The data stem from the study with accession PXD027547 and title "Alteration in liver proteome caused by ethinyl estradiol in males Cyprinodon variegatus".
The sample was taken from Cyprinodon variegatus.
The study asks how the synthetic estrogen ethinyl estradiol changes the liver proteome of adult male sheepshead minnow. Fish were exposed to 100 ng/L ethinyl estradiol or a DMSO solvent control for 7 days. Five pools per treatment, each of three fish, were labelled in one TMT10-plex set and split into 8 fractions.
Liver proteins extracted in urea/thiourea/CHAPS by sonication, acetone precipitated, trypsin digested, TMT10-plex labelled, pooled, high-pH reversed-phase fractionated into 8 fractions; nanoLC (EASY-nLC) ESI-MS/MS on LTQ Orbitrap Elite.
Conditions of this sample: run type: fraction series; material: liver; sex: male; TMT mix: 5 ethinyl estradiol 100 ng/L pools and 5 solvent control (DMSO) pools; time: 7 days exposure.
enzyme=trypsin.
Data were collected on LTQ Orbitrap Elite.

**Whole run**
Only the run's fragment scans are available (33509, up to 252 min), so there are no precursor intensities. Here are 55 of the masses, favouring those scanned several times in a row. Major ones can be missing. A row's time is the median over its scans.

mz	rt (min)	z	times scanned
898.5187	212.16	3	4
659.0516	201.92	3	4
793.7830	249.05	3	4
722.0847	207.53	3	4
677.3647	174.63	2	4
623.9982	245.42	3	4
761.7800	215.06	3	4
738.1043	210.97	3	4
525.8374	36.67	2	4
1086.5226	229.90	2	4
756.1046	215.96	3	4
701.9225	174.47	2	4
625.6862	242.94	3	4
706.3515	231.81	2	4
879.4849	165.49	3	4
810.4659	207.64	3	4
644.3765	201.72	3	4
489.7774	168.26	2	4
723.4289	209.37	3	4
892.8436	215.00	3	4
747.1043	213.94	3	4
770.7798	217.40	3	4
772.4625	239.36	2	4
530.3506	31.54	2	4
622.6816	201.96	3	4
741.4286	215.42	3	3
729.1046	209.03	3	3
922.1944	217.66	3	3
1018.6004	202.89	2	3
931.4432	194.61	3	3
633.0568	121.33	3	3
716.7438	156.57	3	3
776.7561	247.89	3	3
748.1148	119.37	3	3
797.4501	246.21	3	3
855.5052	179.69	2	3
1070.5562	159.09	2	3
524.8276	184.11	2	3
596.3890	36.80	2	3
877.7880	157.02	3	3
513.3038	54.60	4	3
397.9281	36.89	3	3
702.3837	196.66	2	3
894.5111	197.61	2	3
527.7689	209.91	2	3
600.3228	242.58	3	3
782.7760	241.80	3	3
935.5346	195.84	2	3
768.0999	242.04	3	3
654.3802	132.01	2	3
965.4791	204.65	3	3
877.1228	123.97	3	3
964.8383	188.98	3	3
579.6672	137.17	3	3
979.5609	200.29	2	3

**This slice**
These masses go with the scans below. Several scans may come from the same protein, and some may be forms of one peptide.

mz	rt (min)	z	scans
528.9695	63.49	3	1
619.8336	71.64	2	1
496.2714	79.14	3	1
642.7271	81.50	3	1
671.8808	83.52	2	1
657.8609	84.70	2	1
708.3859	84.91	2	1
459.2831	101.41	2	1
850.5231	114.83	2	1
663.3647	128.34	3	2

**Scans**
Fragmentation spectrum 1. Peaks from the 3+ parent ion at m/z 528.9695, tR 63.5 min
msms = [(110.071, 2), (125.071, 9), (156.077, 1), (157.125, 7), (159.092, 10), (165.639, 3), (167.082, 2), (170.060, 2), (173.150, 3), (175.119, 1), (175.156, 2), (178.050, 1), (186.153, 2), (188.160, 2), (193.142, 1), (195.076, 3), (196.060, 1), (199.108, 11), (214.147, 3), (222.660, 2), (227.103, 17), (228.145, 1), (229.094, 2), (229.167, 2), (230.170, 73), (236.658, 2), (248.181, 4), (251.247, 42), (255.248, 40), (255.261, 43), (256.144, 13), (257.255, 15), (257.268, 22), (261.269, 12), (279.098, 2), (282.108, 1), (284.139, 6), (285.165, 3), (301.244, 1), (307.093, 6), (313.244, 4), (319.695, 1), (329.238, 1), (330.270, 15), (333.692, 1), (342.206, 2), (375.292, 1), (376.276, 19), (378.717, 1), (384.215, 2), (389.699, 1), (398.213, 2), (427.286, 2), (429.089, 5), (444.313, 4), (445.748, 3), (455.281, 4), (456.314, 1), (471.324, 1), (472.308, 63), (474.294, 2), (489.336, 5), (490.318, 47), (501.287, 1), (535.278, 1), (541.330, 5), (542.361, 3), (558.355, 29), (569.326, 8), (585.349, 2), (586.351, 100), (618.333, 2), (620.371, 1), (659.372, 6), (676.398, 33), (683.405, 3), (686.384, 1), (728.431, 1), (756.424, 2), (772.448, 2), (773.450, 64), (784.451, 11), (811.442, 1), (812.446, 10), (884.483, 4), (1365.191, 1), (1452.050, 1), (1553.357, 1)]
Peak identities:
W immonium	159.09
int(PE-CO)	199.11
int(PE)	227.10
b2-NH3++	228.15
int(NN)	229.09
cleaved tag	230.17
b2++	236.66
int(PW-CO)	256.14
int(PW)	284.14
b3-NH3++	285.17
a1+	330.27
b4-NH3++	333.69
b4++	342.21
y1+	376.28
y4-NH3++	378.72
b5-NH3++	398.21
a2+	444.31
b2-NH3+	455.28
b2+	472.31
y2+	490.32
a3+	558.36
b3-NH3+	569.33
b3+	586.35
y3-NH3+	659.37
y3+	676.40
b4+	683.41
y4-NH3+	756.42
y4+	773.45
a5+	784.45
b5+	812.45
y5-H2O+	884.48
Best candidate: K[TMT6plex]NNPEPWNK[TMT6plex] (prob. 0.95)
From: Cytochrome c oxidase subunit NDUFA4 (A0A3Q2DK13)

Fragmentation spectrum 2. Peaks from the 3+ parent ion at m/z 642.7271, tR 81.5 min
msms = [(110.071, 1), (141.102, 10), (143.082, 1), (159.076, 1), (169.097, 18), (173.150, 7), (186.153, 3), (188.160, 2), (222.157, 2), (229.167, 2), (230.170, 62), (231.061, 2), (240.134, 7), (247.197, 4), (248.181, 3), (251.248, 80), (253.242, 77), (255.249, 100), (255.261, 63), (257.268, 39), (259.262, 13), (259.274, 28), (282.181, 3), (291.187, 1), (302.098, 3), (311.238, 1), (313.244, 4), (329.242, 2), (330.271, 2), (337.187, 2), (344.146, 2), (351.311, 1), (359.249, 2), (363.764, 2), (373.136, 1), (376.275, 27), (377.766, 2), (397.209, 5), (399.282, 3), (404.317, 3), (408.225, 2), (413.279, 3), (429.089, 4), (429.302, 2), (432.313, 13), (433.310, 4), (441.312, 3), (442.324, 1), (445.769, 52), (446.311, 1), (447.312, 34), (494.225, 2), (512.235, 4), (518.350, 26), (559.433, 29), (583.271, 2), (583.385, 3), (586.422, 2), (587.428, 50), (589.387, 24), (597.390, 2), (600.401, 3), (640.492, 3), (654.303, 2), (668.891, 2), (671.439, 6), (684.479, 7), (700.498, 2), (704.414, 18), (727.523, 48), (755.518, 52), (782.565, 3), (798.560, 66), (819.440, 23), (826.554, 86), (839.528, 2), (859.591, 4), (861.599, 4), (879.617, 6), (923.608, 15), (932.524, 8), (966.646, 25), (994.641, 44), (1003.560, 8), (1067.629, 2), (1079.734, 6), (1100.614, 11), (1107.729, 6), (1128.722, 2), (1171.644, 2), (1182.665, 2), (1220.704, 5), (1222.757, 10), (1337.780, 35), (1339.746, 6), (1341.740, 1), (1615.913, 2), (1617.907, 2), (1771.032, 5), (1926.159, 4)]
Peak identities:
int(PA-CO)	141.10
int(AA)	143.08
int(PA)	169.10
cleaved tag	230.17
int(DD)	231.06
int(PAA)	240.13
int(PAL)	282.18
int(DDA)	302.10
int(PAAP)	337.19
int(LDD)	344.15
y1-NH3+	359.25
int(DDAA)	373.14
y1+	376.28
int(PALD)	397.21
int(PAAPA)	408.23
y2-H2O+	429.30
y2+	447.31
int(PALDD)	512.24
y3+	518.35
a1+	559.43
int(PALDDA)	583.27
b1+	587.43
y4+	589.39
b2+	684.48
y5+	704.41
a3+	727.52
b3+	755.52
a4+	798.56
y6+	819.44
b4+	826.55
b5+	923.61
y7+	932.52
a6+	966.65
b6+	994.64
y8+	1003.56
a7+	1079.73
y9+	1100.61
b7+	1107.73
y10+	1171.64
b8+	1222.76
b9+	1337.78
y12+	1339.75
precursor+	1926.16
Best candidate: [TMT6plex]-K[TMT6plex]PAAPALDDAAAK[TMT6plex] (prob. 0.99)
From: Si:ch211-107o10.3 (A0A3Q2D4U4)

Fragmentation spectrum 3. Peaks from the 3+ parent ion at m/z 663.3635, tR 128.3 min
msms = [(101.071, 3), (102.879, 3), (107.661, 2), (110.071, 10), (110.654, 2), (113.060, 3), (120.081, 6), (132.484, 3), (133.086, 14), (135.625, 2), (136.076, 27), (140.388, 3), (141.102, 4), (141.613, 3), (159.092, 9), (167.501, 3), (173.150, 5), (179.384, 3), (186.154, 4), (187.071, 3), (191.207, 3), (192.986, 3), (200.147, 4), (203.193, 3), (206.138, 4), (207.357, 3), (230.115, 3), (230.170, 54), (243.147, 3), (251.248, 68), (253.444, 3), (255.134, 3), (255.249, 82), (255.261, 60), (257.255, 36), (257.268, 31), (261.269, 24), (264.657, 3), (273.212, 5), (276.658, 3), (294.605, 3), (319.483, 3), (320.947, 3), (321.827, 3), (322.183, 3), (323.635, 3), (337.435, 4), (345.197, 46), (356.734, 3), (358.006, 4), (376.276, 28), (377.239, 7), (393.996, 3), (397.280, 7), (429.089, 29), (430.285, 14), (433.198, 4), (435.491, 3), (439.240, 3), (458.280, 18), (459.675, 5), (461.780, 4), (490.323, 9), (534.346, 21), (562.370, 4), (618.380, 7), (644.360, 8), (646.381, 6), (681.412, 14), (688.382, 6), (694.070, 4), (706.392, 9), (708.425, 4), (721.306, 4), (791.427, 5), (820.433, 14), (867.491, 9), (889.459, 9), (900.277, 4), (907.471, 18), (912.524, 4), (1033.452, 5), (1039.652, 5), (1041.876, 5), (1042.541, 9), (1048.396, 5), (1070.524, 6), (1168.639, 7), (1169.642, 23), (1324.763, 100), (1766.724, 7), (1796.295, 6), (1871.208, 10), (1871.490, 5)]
Peak identities:
Q immonium	101.07
F immonium	120.08
Y immonium	136.08
cleaved tag	230.17
y1+	376.28
b1+	377.24
b2+	490.32
b3+	618.38
b4-NH3+	688.38
y4+	706.39
b5+	820.43
b6-H2O+	889.46
b6+	907.47
a7+	1042.54
b7+	1070.52
y8+	1168.64
Best candidate: [TMT6plex]-FLQSDSYVLNSEK[TMT6plex] (prob. 0.90)
From: Beta-carotene 15, 15-dioxygenase 2, like (A0A3Q2DVE1)

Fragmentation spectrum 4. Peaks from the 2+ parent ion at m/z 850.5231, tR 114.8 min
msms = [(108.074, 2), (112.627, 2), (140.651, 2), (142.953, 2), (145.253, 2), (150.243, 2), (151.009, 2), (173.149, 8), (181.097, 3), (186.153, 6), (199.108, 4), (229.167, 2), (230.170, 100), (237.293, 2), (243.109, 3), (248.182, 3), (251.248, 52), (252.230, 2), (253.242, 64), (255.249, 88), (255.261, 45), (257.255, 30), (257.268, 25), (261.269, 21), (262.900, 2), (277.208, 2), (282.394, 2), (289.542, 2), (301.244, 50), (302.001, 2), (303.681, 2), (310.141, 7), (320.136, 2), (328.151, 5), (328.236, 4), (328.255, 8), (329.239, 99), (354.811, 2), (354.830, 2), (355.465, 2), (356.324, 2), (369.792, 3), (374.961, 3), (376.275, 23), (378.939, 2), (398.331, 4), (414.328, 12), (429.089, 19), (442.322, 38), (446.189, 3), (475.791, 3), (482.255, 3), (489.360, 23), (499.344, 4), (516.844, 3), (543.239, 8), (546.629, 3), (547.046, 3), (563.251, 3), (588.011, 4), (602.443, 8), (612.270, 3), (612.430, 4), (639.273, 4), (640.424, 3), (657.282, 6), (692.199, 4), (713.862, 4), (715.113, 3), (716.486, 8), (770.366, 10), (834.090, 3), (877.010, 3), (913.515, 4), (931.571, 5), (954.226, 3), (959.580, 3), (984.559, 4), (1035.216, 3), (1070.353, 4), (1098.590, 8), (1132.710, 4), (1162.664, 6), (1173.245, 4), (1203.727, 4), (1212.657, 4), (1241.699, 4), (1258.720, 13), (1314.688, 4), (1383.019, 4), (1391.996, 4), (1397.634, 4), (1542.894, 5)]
Peak identities:
cleaved tag	230.17
int(GAN)	243.11
a1+	301.24
int(PTE-H2O)	310.14
int(PTE)	328.15
b1+	329.24
y1+	376.28
a2+	414.33
b2+	442.32
y2+	489.36
int(PTESGA)	543.24
y3+	602.44
a4+	612.43
b4+	640.42
y4+	716.49
b7+	913.52
y7+	931.57
b8+	984.56
b9+	1098.59
y10-NH3+	1241.70
y10+	1258.72
Best candidate: [TMT6plex]-VIPTESGANIIK[TMT6plex] (prob. 0.99)
From: BAAT/Acyl-CoA thioester hydrolase C-terminal domain-containing protein (A0A3Q2E071)

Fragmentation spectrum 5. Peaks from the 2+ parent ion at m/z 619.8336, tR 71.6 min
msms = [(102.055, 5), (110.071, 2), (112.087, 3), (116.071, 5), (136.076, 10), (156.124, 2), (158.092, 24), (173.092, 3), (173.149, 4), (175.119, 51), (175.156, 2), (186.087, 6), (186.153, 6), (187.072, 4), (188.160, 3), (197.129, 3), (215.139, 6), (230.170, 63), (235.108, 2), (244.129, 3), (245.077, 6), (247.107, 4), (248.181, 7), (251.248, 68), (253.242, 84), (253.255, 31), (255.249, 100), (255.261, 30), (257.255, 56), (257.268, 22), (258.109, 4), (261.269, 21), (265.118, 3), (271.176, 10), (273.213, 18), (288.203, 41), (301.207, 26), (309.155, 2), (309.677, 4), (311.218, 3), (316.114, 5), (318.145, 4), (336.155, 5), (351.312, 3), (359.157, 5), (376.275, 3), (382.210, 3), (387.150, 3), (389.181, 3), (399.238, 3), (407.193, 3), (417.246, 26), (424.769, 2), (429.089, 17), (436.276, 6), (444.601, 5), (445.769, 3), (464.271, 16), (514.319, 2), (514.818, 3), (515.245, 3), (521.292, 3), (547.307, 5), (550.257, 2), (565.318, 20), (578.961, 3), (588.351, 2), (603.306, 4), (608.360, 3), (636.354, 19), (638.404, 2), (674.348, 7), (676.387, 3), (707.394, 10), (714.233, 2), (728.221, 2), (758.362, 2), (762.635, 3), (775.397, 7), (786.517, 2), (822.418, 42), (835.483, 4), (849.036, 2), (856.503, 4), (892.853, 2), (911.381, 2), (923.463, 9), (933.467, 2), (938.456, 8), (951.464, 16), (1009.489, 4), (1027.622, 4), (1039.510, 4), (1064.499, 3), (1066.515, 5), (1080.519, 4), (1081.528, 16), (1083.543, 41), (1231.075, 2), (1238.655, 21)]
Peak identities:
E immonium	102.06
R-NH3 immonium	112.09
Y immonium	136.08
y1-NH3+	158.09
y1+	175.12
cleaved tag	230.17
int(TAA)	244.13
int(AAD)	258.11
y2-NH3+	271.18
a1+	273.21
y2+	288.20
b1+	301.21
int(ADE)	316.11
int(YTA-H2O)	318.15
int(YTA)	336.16
int(TAAD)	359.16
int(AADE)	387.15
y3-H2O+	399.24
int(YTAA)	407.19
y3+	417.25
a2+	436.28
b2+	464.27
y4-NH3+	515.25
b3-H2O+	547.31
b3+	565.32
y5+	603.31
a4+	608.36
b4+	636.35
y6+	674.35
b5+	707.39
y7-NH3+	758.36
y7+	775.40
b6+	822.42
a7+	923.46
y8+	938.46
b7+	951.46
precursor+	1238.66
Best candidate: [TMT6plex]-AYTAADEIR (prob. 0.99)
From: Si:ch211-107o10.3 (A0A3Q2D4U4)

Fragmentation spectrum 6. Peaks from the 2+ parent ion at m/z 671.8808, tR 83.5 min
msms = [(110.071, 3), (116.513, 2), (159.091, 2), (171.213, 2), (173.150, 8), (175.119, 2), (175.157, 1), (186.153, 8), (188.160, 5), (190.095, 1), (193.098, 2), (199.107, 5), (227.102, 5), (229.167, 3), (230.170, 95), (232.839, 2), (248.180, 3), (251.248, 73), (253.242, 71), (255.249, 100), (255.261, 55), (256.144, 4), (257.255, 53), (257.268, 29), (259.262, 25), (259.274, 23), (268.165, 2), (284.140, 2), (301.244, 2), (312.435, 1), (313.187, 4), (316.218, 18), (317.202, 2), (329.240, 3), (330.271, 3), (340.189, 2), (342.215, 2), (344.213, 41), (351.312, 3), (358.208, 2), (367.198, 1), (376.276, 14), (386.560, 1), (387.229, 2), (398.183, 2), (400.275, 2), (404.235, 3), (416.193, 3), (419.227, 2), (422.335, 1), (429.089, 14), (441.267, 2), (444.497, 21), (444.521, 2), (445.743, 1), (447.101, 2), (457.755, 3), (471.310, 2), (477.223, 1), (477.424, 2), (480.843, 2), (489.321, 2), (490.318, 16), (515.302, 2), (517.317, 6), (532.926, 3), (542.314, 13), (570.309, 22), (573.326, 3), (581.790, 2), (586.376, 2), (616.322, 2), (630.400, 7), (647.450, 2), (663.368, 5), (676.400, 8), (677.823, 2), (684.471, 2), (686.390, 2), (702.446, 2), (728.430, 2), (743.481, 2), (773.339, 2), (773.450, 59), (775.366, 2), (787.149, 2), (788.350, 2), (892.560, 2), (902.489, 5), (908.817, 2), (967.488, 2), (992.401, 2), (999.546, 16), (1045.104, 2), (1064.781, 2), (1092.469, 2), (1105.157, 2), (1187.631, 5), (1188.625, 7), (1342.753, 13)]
Compared with scan 1, the neutral mass is about 242.14 Da lighter. The peaks in common include scan 1's y1+, y2+, y3+ and y4+. Moved by the same mass: that scan's b3+ to 344.21 (b1+ here), b4+ to 441.27 (b2+ here), b5+ to 570.31 (b3+ here).
Peak identities:
W immonium	159.09
cleaved tag	230.17
a1+	316.22
b1+	344.21
y1+	376.28
y4++	387.23
int(PWN)	398.18
b2+	441.27
y2+	490.32
a3+	542.31
b3+	570.31
precursor-NH3++	663.37
y3+	676.40
y4+	773.45
y5+	902.49
b6+	967.49
y6+	999.55
precursor+	1342.75
Best candidate: [TMT6plex]-NPEPWNK[TMT6plex] (prob. 0.99)
From: Cytochrome c oxidase subunit NDUFA4 (A0A3Q2DK13)

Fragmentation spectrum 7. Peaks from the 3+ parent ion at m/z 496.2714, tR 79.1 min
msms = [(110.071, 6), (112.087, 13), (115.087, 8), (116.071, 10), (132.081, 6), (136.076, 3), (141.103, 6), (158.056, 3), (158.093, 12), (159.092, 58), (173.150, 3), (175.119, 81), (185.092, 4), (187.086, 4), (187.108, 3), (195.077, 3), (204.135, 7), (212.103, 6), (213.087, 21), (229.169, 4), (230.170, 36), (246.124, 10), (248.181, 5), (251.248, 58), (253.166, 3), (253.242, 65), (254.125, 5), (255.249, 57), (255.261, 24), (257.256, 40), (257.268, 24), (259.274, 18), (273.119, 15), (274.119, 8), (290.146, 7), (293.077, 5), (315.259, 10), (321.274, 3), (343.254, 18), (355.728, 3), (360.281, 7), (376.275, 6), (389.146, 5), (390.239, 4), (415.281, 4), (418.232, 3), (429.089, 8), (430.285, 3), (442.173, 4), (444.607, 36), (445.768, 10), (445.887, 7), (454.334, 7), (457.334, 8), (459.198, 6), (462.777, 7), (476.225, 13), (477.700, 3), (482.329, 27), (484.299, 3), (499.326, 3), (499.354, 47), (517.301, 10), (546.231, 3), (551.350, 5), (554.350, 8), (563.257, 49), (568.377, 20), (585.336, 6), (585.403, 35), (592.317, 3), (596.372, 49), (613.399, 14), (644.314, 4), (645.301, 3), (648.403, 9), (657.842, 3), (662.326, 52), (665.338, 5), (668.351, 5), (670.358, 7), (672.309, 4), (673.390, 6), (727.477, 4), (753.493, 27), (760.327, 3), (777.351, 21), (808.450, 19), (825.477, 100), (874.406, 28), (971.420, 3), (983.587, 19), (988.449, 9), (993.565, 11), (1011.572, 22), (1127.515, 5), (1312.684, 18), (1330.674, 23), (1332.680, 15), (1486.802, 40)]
Peak identities:
R-NH3 immonium	112.09
y1-NH3+	158.09
W immonium	159.09
y1+	175.12
int(PD-CO)	185.09
int(VS)	187.11
int(NP)	212.10
int(PD)	213.09
cleaved tag	230.17
int(SW-CO)	246.12
y2-NH3+	273.12
int(SW)	274.12
y2+	290.15
a1+	315.26
b1+	343.25
b4++	355.73
int(SWD)	389.15
y3-NH3+	459.20
b6++	462.78
y3+	476.23
b2-NH3+	482.33
b2+	499.35
y4-NH3+	546.23
y4+	563.26
a3+	585.40
b3-NH3+	596.37
b3+	613.40
y5-H2O+	644.31
y5-NH3+	645.30
y5+	662.33
y6-NH3+	760.33
y6+	777.35
b5-NH3+	808.45
b5+	825.48
y7+	874.41
y8-NH3+	971.42
a7+	983.59
y8+	988.45
b7-H2O+	993.57
b7+	1011.57
y9-NH3+	1127.52
b9+	1312.68
precursor+	1486.80
Best candidate: [TMT6plex]-LRNPDVSWDR (prob. 0.99)
From: Cytochrome c oxidase subunit NDUFA4 (A0A3Q2DK13)

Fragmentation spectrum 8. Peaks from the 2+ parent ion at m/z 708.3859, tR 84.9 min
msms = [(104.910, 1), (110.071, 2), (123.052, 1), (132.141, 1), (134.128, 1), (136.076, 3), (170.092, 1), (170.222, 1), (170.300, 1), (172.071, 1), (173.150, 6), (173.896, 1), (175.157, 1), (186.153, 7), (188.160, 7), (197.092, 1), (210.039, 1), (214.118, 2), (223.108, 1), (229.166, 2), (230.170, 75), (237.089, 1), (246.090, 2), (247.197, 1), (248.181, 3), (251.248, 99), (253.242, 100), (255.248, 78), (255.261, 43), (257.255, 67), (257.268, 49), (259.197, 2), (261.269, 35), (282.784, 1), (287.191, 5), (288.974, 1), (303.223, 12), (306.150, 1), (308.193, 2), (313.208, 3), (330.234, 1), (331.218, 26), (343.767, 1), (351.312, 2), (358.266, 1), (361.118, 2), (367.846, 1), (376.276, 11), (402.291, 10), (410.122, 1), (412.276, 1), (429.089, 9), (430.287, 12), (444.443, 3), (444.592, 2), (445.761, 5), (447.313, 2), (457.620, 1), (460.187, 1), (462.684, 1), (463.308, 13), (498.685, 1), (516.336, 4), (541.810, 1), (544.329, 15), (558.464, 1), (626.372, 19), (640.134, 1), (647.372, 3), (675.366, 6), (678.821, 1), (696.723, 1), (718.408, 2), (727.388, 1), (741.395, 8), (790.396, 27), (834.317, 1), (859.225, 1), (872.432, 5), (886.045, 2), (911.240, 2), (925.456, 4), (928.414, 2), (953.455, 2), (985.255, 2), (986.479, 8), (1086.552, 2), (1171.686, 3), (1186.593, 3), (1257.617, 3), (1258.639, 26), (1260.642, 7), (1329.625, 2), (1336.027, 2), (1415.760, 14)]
Peak identities:
Y immonium	136.08
cleaved tag	230.17
a1+	303.22
b1+	331.22
y1-H2O+	358.27
y1+	376.28
a2+	402.29
b2-H2O+	412.28
b2+	430.29
y2+	463.31
a3+	516.34
b3+	544.33
y3+	626.37
a4+	647.37
b4+	675.37
y4+	741.40
b5+	790.40
y5+	872.43
b6+	953.46
y6+	986.48
precursor+	1415.76
Best candidate: [TMT6plex]-TVNMDYSK[TMT6plex] (prob. 0.99)
From: Cytochrome c oxidase subunit NDUFA4 (A0A3Q2DK13)

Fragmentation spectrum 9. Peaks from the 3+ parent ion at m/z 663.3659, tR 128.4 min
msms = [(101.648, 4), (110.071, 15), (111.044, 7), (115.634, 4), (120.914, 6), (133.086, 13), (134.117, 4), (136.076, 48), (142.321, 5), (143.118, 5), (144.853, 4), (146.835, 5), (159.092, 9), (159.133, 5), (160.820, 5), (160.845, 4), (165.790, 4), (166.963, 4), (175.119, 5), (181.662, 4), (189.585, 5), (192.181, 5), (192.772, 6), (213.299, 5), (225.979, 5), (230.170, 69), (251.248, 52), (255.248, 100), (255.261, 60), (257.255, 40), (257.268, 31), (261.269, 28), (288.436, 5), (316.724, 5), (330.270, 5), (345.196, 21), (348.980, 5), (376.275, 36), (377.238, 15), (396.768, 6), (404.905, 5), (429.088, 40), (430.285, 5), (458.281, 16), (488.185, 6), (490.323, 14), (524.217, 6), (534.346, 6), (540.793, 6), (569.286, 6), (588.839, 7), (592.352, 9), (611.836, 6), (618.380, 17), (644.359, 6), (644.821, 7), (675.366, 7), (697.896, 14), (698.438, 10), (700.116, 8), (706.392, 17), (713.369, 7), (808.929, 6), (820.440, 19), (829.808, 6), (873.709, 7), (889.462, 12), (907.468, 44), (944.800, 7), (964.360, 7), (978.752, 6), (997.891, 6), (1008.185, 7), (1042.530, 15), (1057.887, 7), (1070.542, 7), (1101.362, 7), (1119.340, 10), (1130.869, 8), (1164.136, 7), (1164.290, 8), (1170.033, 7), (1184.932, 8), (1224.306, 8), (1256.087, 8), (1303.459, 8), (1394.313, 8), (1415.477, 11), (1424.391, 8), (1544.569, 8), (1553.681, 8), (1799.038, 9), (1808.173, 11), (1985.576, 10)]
Same precursor as scan 3 and at about the same time. The peaks in common include scan 3's b1+, b2+, b3+, b5+, b6+, b7+, y1+ and y4+.
Peak identities:
Y immonium	136.08
cleaved tag	230.17
y1+	376.28
b1+	377.24
b2+	490.32
y3+	592.35
b3+	618.38
y4+	706.39
b5+	820.44
b6-H2O+	889.46
b6+	907.47
b7+	1070.54
Best candidate: [TMT6plex]-FLQSDSYVLNSEK[TMT6plex] (prob. 0.99)
From: Beta-carotene 15, 15-dioxygenase 2, like (A0A3Q2DVE1)

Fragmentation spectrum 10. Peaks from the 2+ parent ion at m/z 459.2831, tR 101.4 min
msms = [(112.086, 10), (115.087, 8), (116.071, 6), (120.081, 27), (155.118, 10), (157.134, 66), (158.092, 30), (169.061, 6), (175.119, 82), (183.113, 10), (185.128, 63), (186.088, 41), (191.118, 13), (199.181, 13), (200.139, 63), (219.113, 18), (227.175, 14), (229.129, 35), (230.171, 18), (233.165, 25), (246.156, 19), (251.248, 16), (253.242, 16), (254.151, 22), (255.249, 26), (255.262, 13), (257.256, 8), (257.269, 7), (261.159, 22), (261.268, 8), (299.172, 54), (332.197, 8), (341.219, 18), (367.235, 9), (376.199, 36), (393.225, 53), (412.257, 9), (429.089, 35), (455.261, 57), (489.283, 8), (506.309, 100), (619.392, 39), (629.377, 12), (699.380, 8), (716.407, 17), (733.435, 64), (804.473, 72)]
Peak identities:
R-NH3 immonium	112.09
F immonium	120.08
a2+	157.13
y1-NH3+	158.09
y1+	175.12
b2+	185.13
int(AN)	186.09
int(FA-CO)	191.12
int(IL-CO)	199.18
int(FA)	219.11
int(IL)	227.18
y2-NH3+	229.13
int(LF-CO)	233.17
y2+	246.16
int(LF)	261.16
b3+	299.17
int(LFA)	332.20
int(NIL)	341.22
y3-NH3+	376.20
y3+	393.23
b4+	412.26
y4-NH3+	489.28
y4+	506.31
y5+	619.39
y6-NH3+	716.41
y6+	733.44
y7+	804.47
Best candidate: LANILFAR (prob. 0.99)
From: Si:ch211-107o10.3 (A0A3Q2D4U4)

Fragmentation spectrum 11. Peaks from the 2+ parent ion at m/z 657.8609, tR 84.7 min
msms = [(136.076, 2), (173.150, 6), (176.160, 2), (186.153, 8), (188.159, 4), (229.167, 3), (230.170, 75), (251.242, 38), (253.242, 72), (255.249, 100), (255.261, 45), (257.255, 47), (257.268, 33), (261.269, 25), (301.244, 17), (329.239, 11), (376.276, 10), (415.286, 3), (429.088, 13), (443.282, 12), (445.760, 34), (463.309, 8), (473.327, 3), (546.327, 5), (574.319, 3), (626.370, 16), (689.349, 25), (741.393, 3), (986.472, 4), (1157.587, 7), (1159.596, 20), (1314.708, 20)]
Relative to scan 8, the neutral mass is about 101.05 Da lighter. Recurring here: that scan's y1+, y2+, y3+, y4+ and y6+. Moved by the same mass: scan 8's b2+ to 329.24 (b1+ here), b3+ to 443.28 (b2+ here), b4+ to 574.32 (b3+ here), b5+ to 689.35 (b4+ here).
Peak identities:
Y immonium	136.08
cleaved tag	230.17
a1+	301.24
b1+	329.24
y1+	376.28
a2+	415.29
b2+	443.28
y2+	463.31
a3+	546.33
b3+	574.32
y3+	626.37
b4+	689.35
y4+	741.39
y6+	986.47
precursor+	1314.71
Best candidate: [TMT6plex]-VNMDYSK[TMT6plex] (prob. 0.99)
From: Cytochrome c oxidase subunit NDUFA4 (A0A3Q2DK13)

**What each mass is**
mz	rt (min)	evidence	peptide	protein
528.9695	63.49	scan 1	K[TMT6plex]NNPEPWNK[TMT6plex]	Cytochrome c oxidase subunit NDUFA4 (A0A3Q2DK13)
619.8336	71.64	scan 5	[TMT6plex]-AYTAADEIR	Si:ch211-107o10.3 (A0A3Q2D4U4)
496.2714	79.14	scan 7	[TMT6plex]-LRNPDVSWDR	Cytochrome c oxidase subunit NDUFA4 (A0A3Q2DK13)
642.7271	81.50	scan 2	[TMT6plex]-K[TMT6plex]PAAPALDDAAAK[TMT6plex]	Si:ch211-107o10.3 (A0A3Q2D4U4)
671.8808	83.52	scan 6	[TMT6plex]-NPEPWNK[TMT6plex]	Cytochrome c oxidase subunit NDUFA4 (A0A3Q2DK13)
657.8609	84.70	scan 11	[TMT6plex]-VNMDYSK[TMT6plex]	Cytochrome c oxidase subunit NDUFA4 (A0A3Q2DK13)
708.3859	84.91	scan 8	[TMT6plex]-TVNMDYSK[TMT6plex]	Cytochrome c oxidase subunit NDUFA4 (A0A3Q2DK13)
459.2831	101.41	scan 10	LANILFAR	Si:ch211-107o10.3 (A0A3Q2D4U4)
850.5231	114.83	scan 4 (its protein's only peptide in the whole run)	[TMT6plex]-VIPTESGANIIK[TMT6plex]	BAAT/Acyl-CoA thioester hydrolase C-terminal domain-containing protein (A0A3Q2E071) (rests on one peptide)
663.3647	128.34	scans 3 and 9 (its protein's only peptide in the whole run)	[TMT6plex]-FLQSDSYVLNSEK[TMT6plex]	Beta-carotene 15, 15-dioxygenase 2, like (A0A3Q2DVE1) (rests on one peptide)

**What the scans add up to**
- Scans 1, 6, 7, 8 and 11: 5 peptides of Cytochrome c oxidase subunit NDUFA4 (A0A3Q2DK13). These scans cover residues 52-70 and 81-88 of its 96 residues.
- Scans 2, 5 and 10: 3 peptides of Si:ch211-107o10.3 (A0A3Q2D4U4). These scans cover residues 9-17, 138-145 and 227-239 of its 252 residues.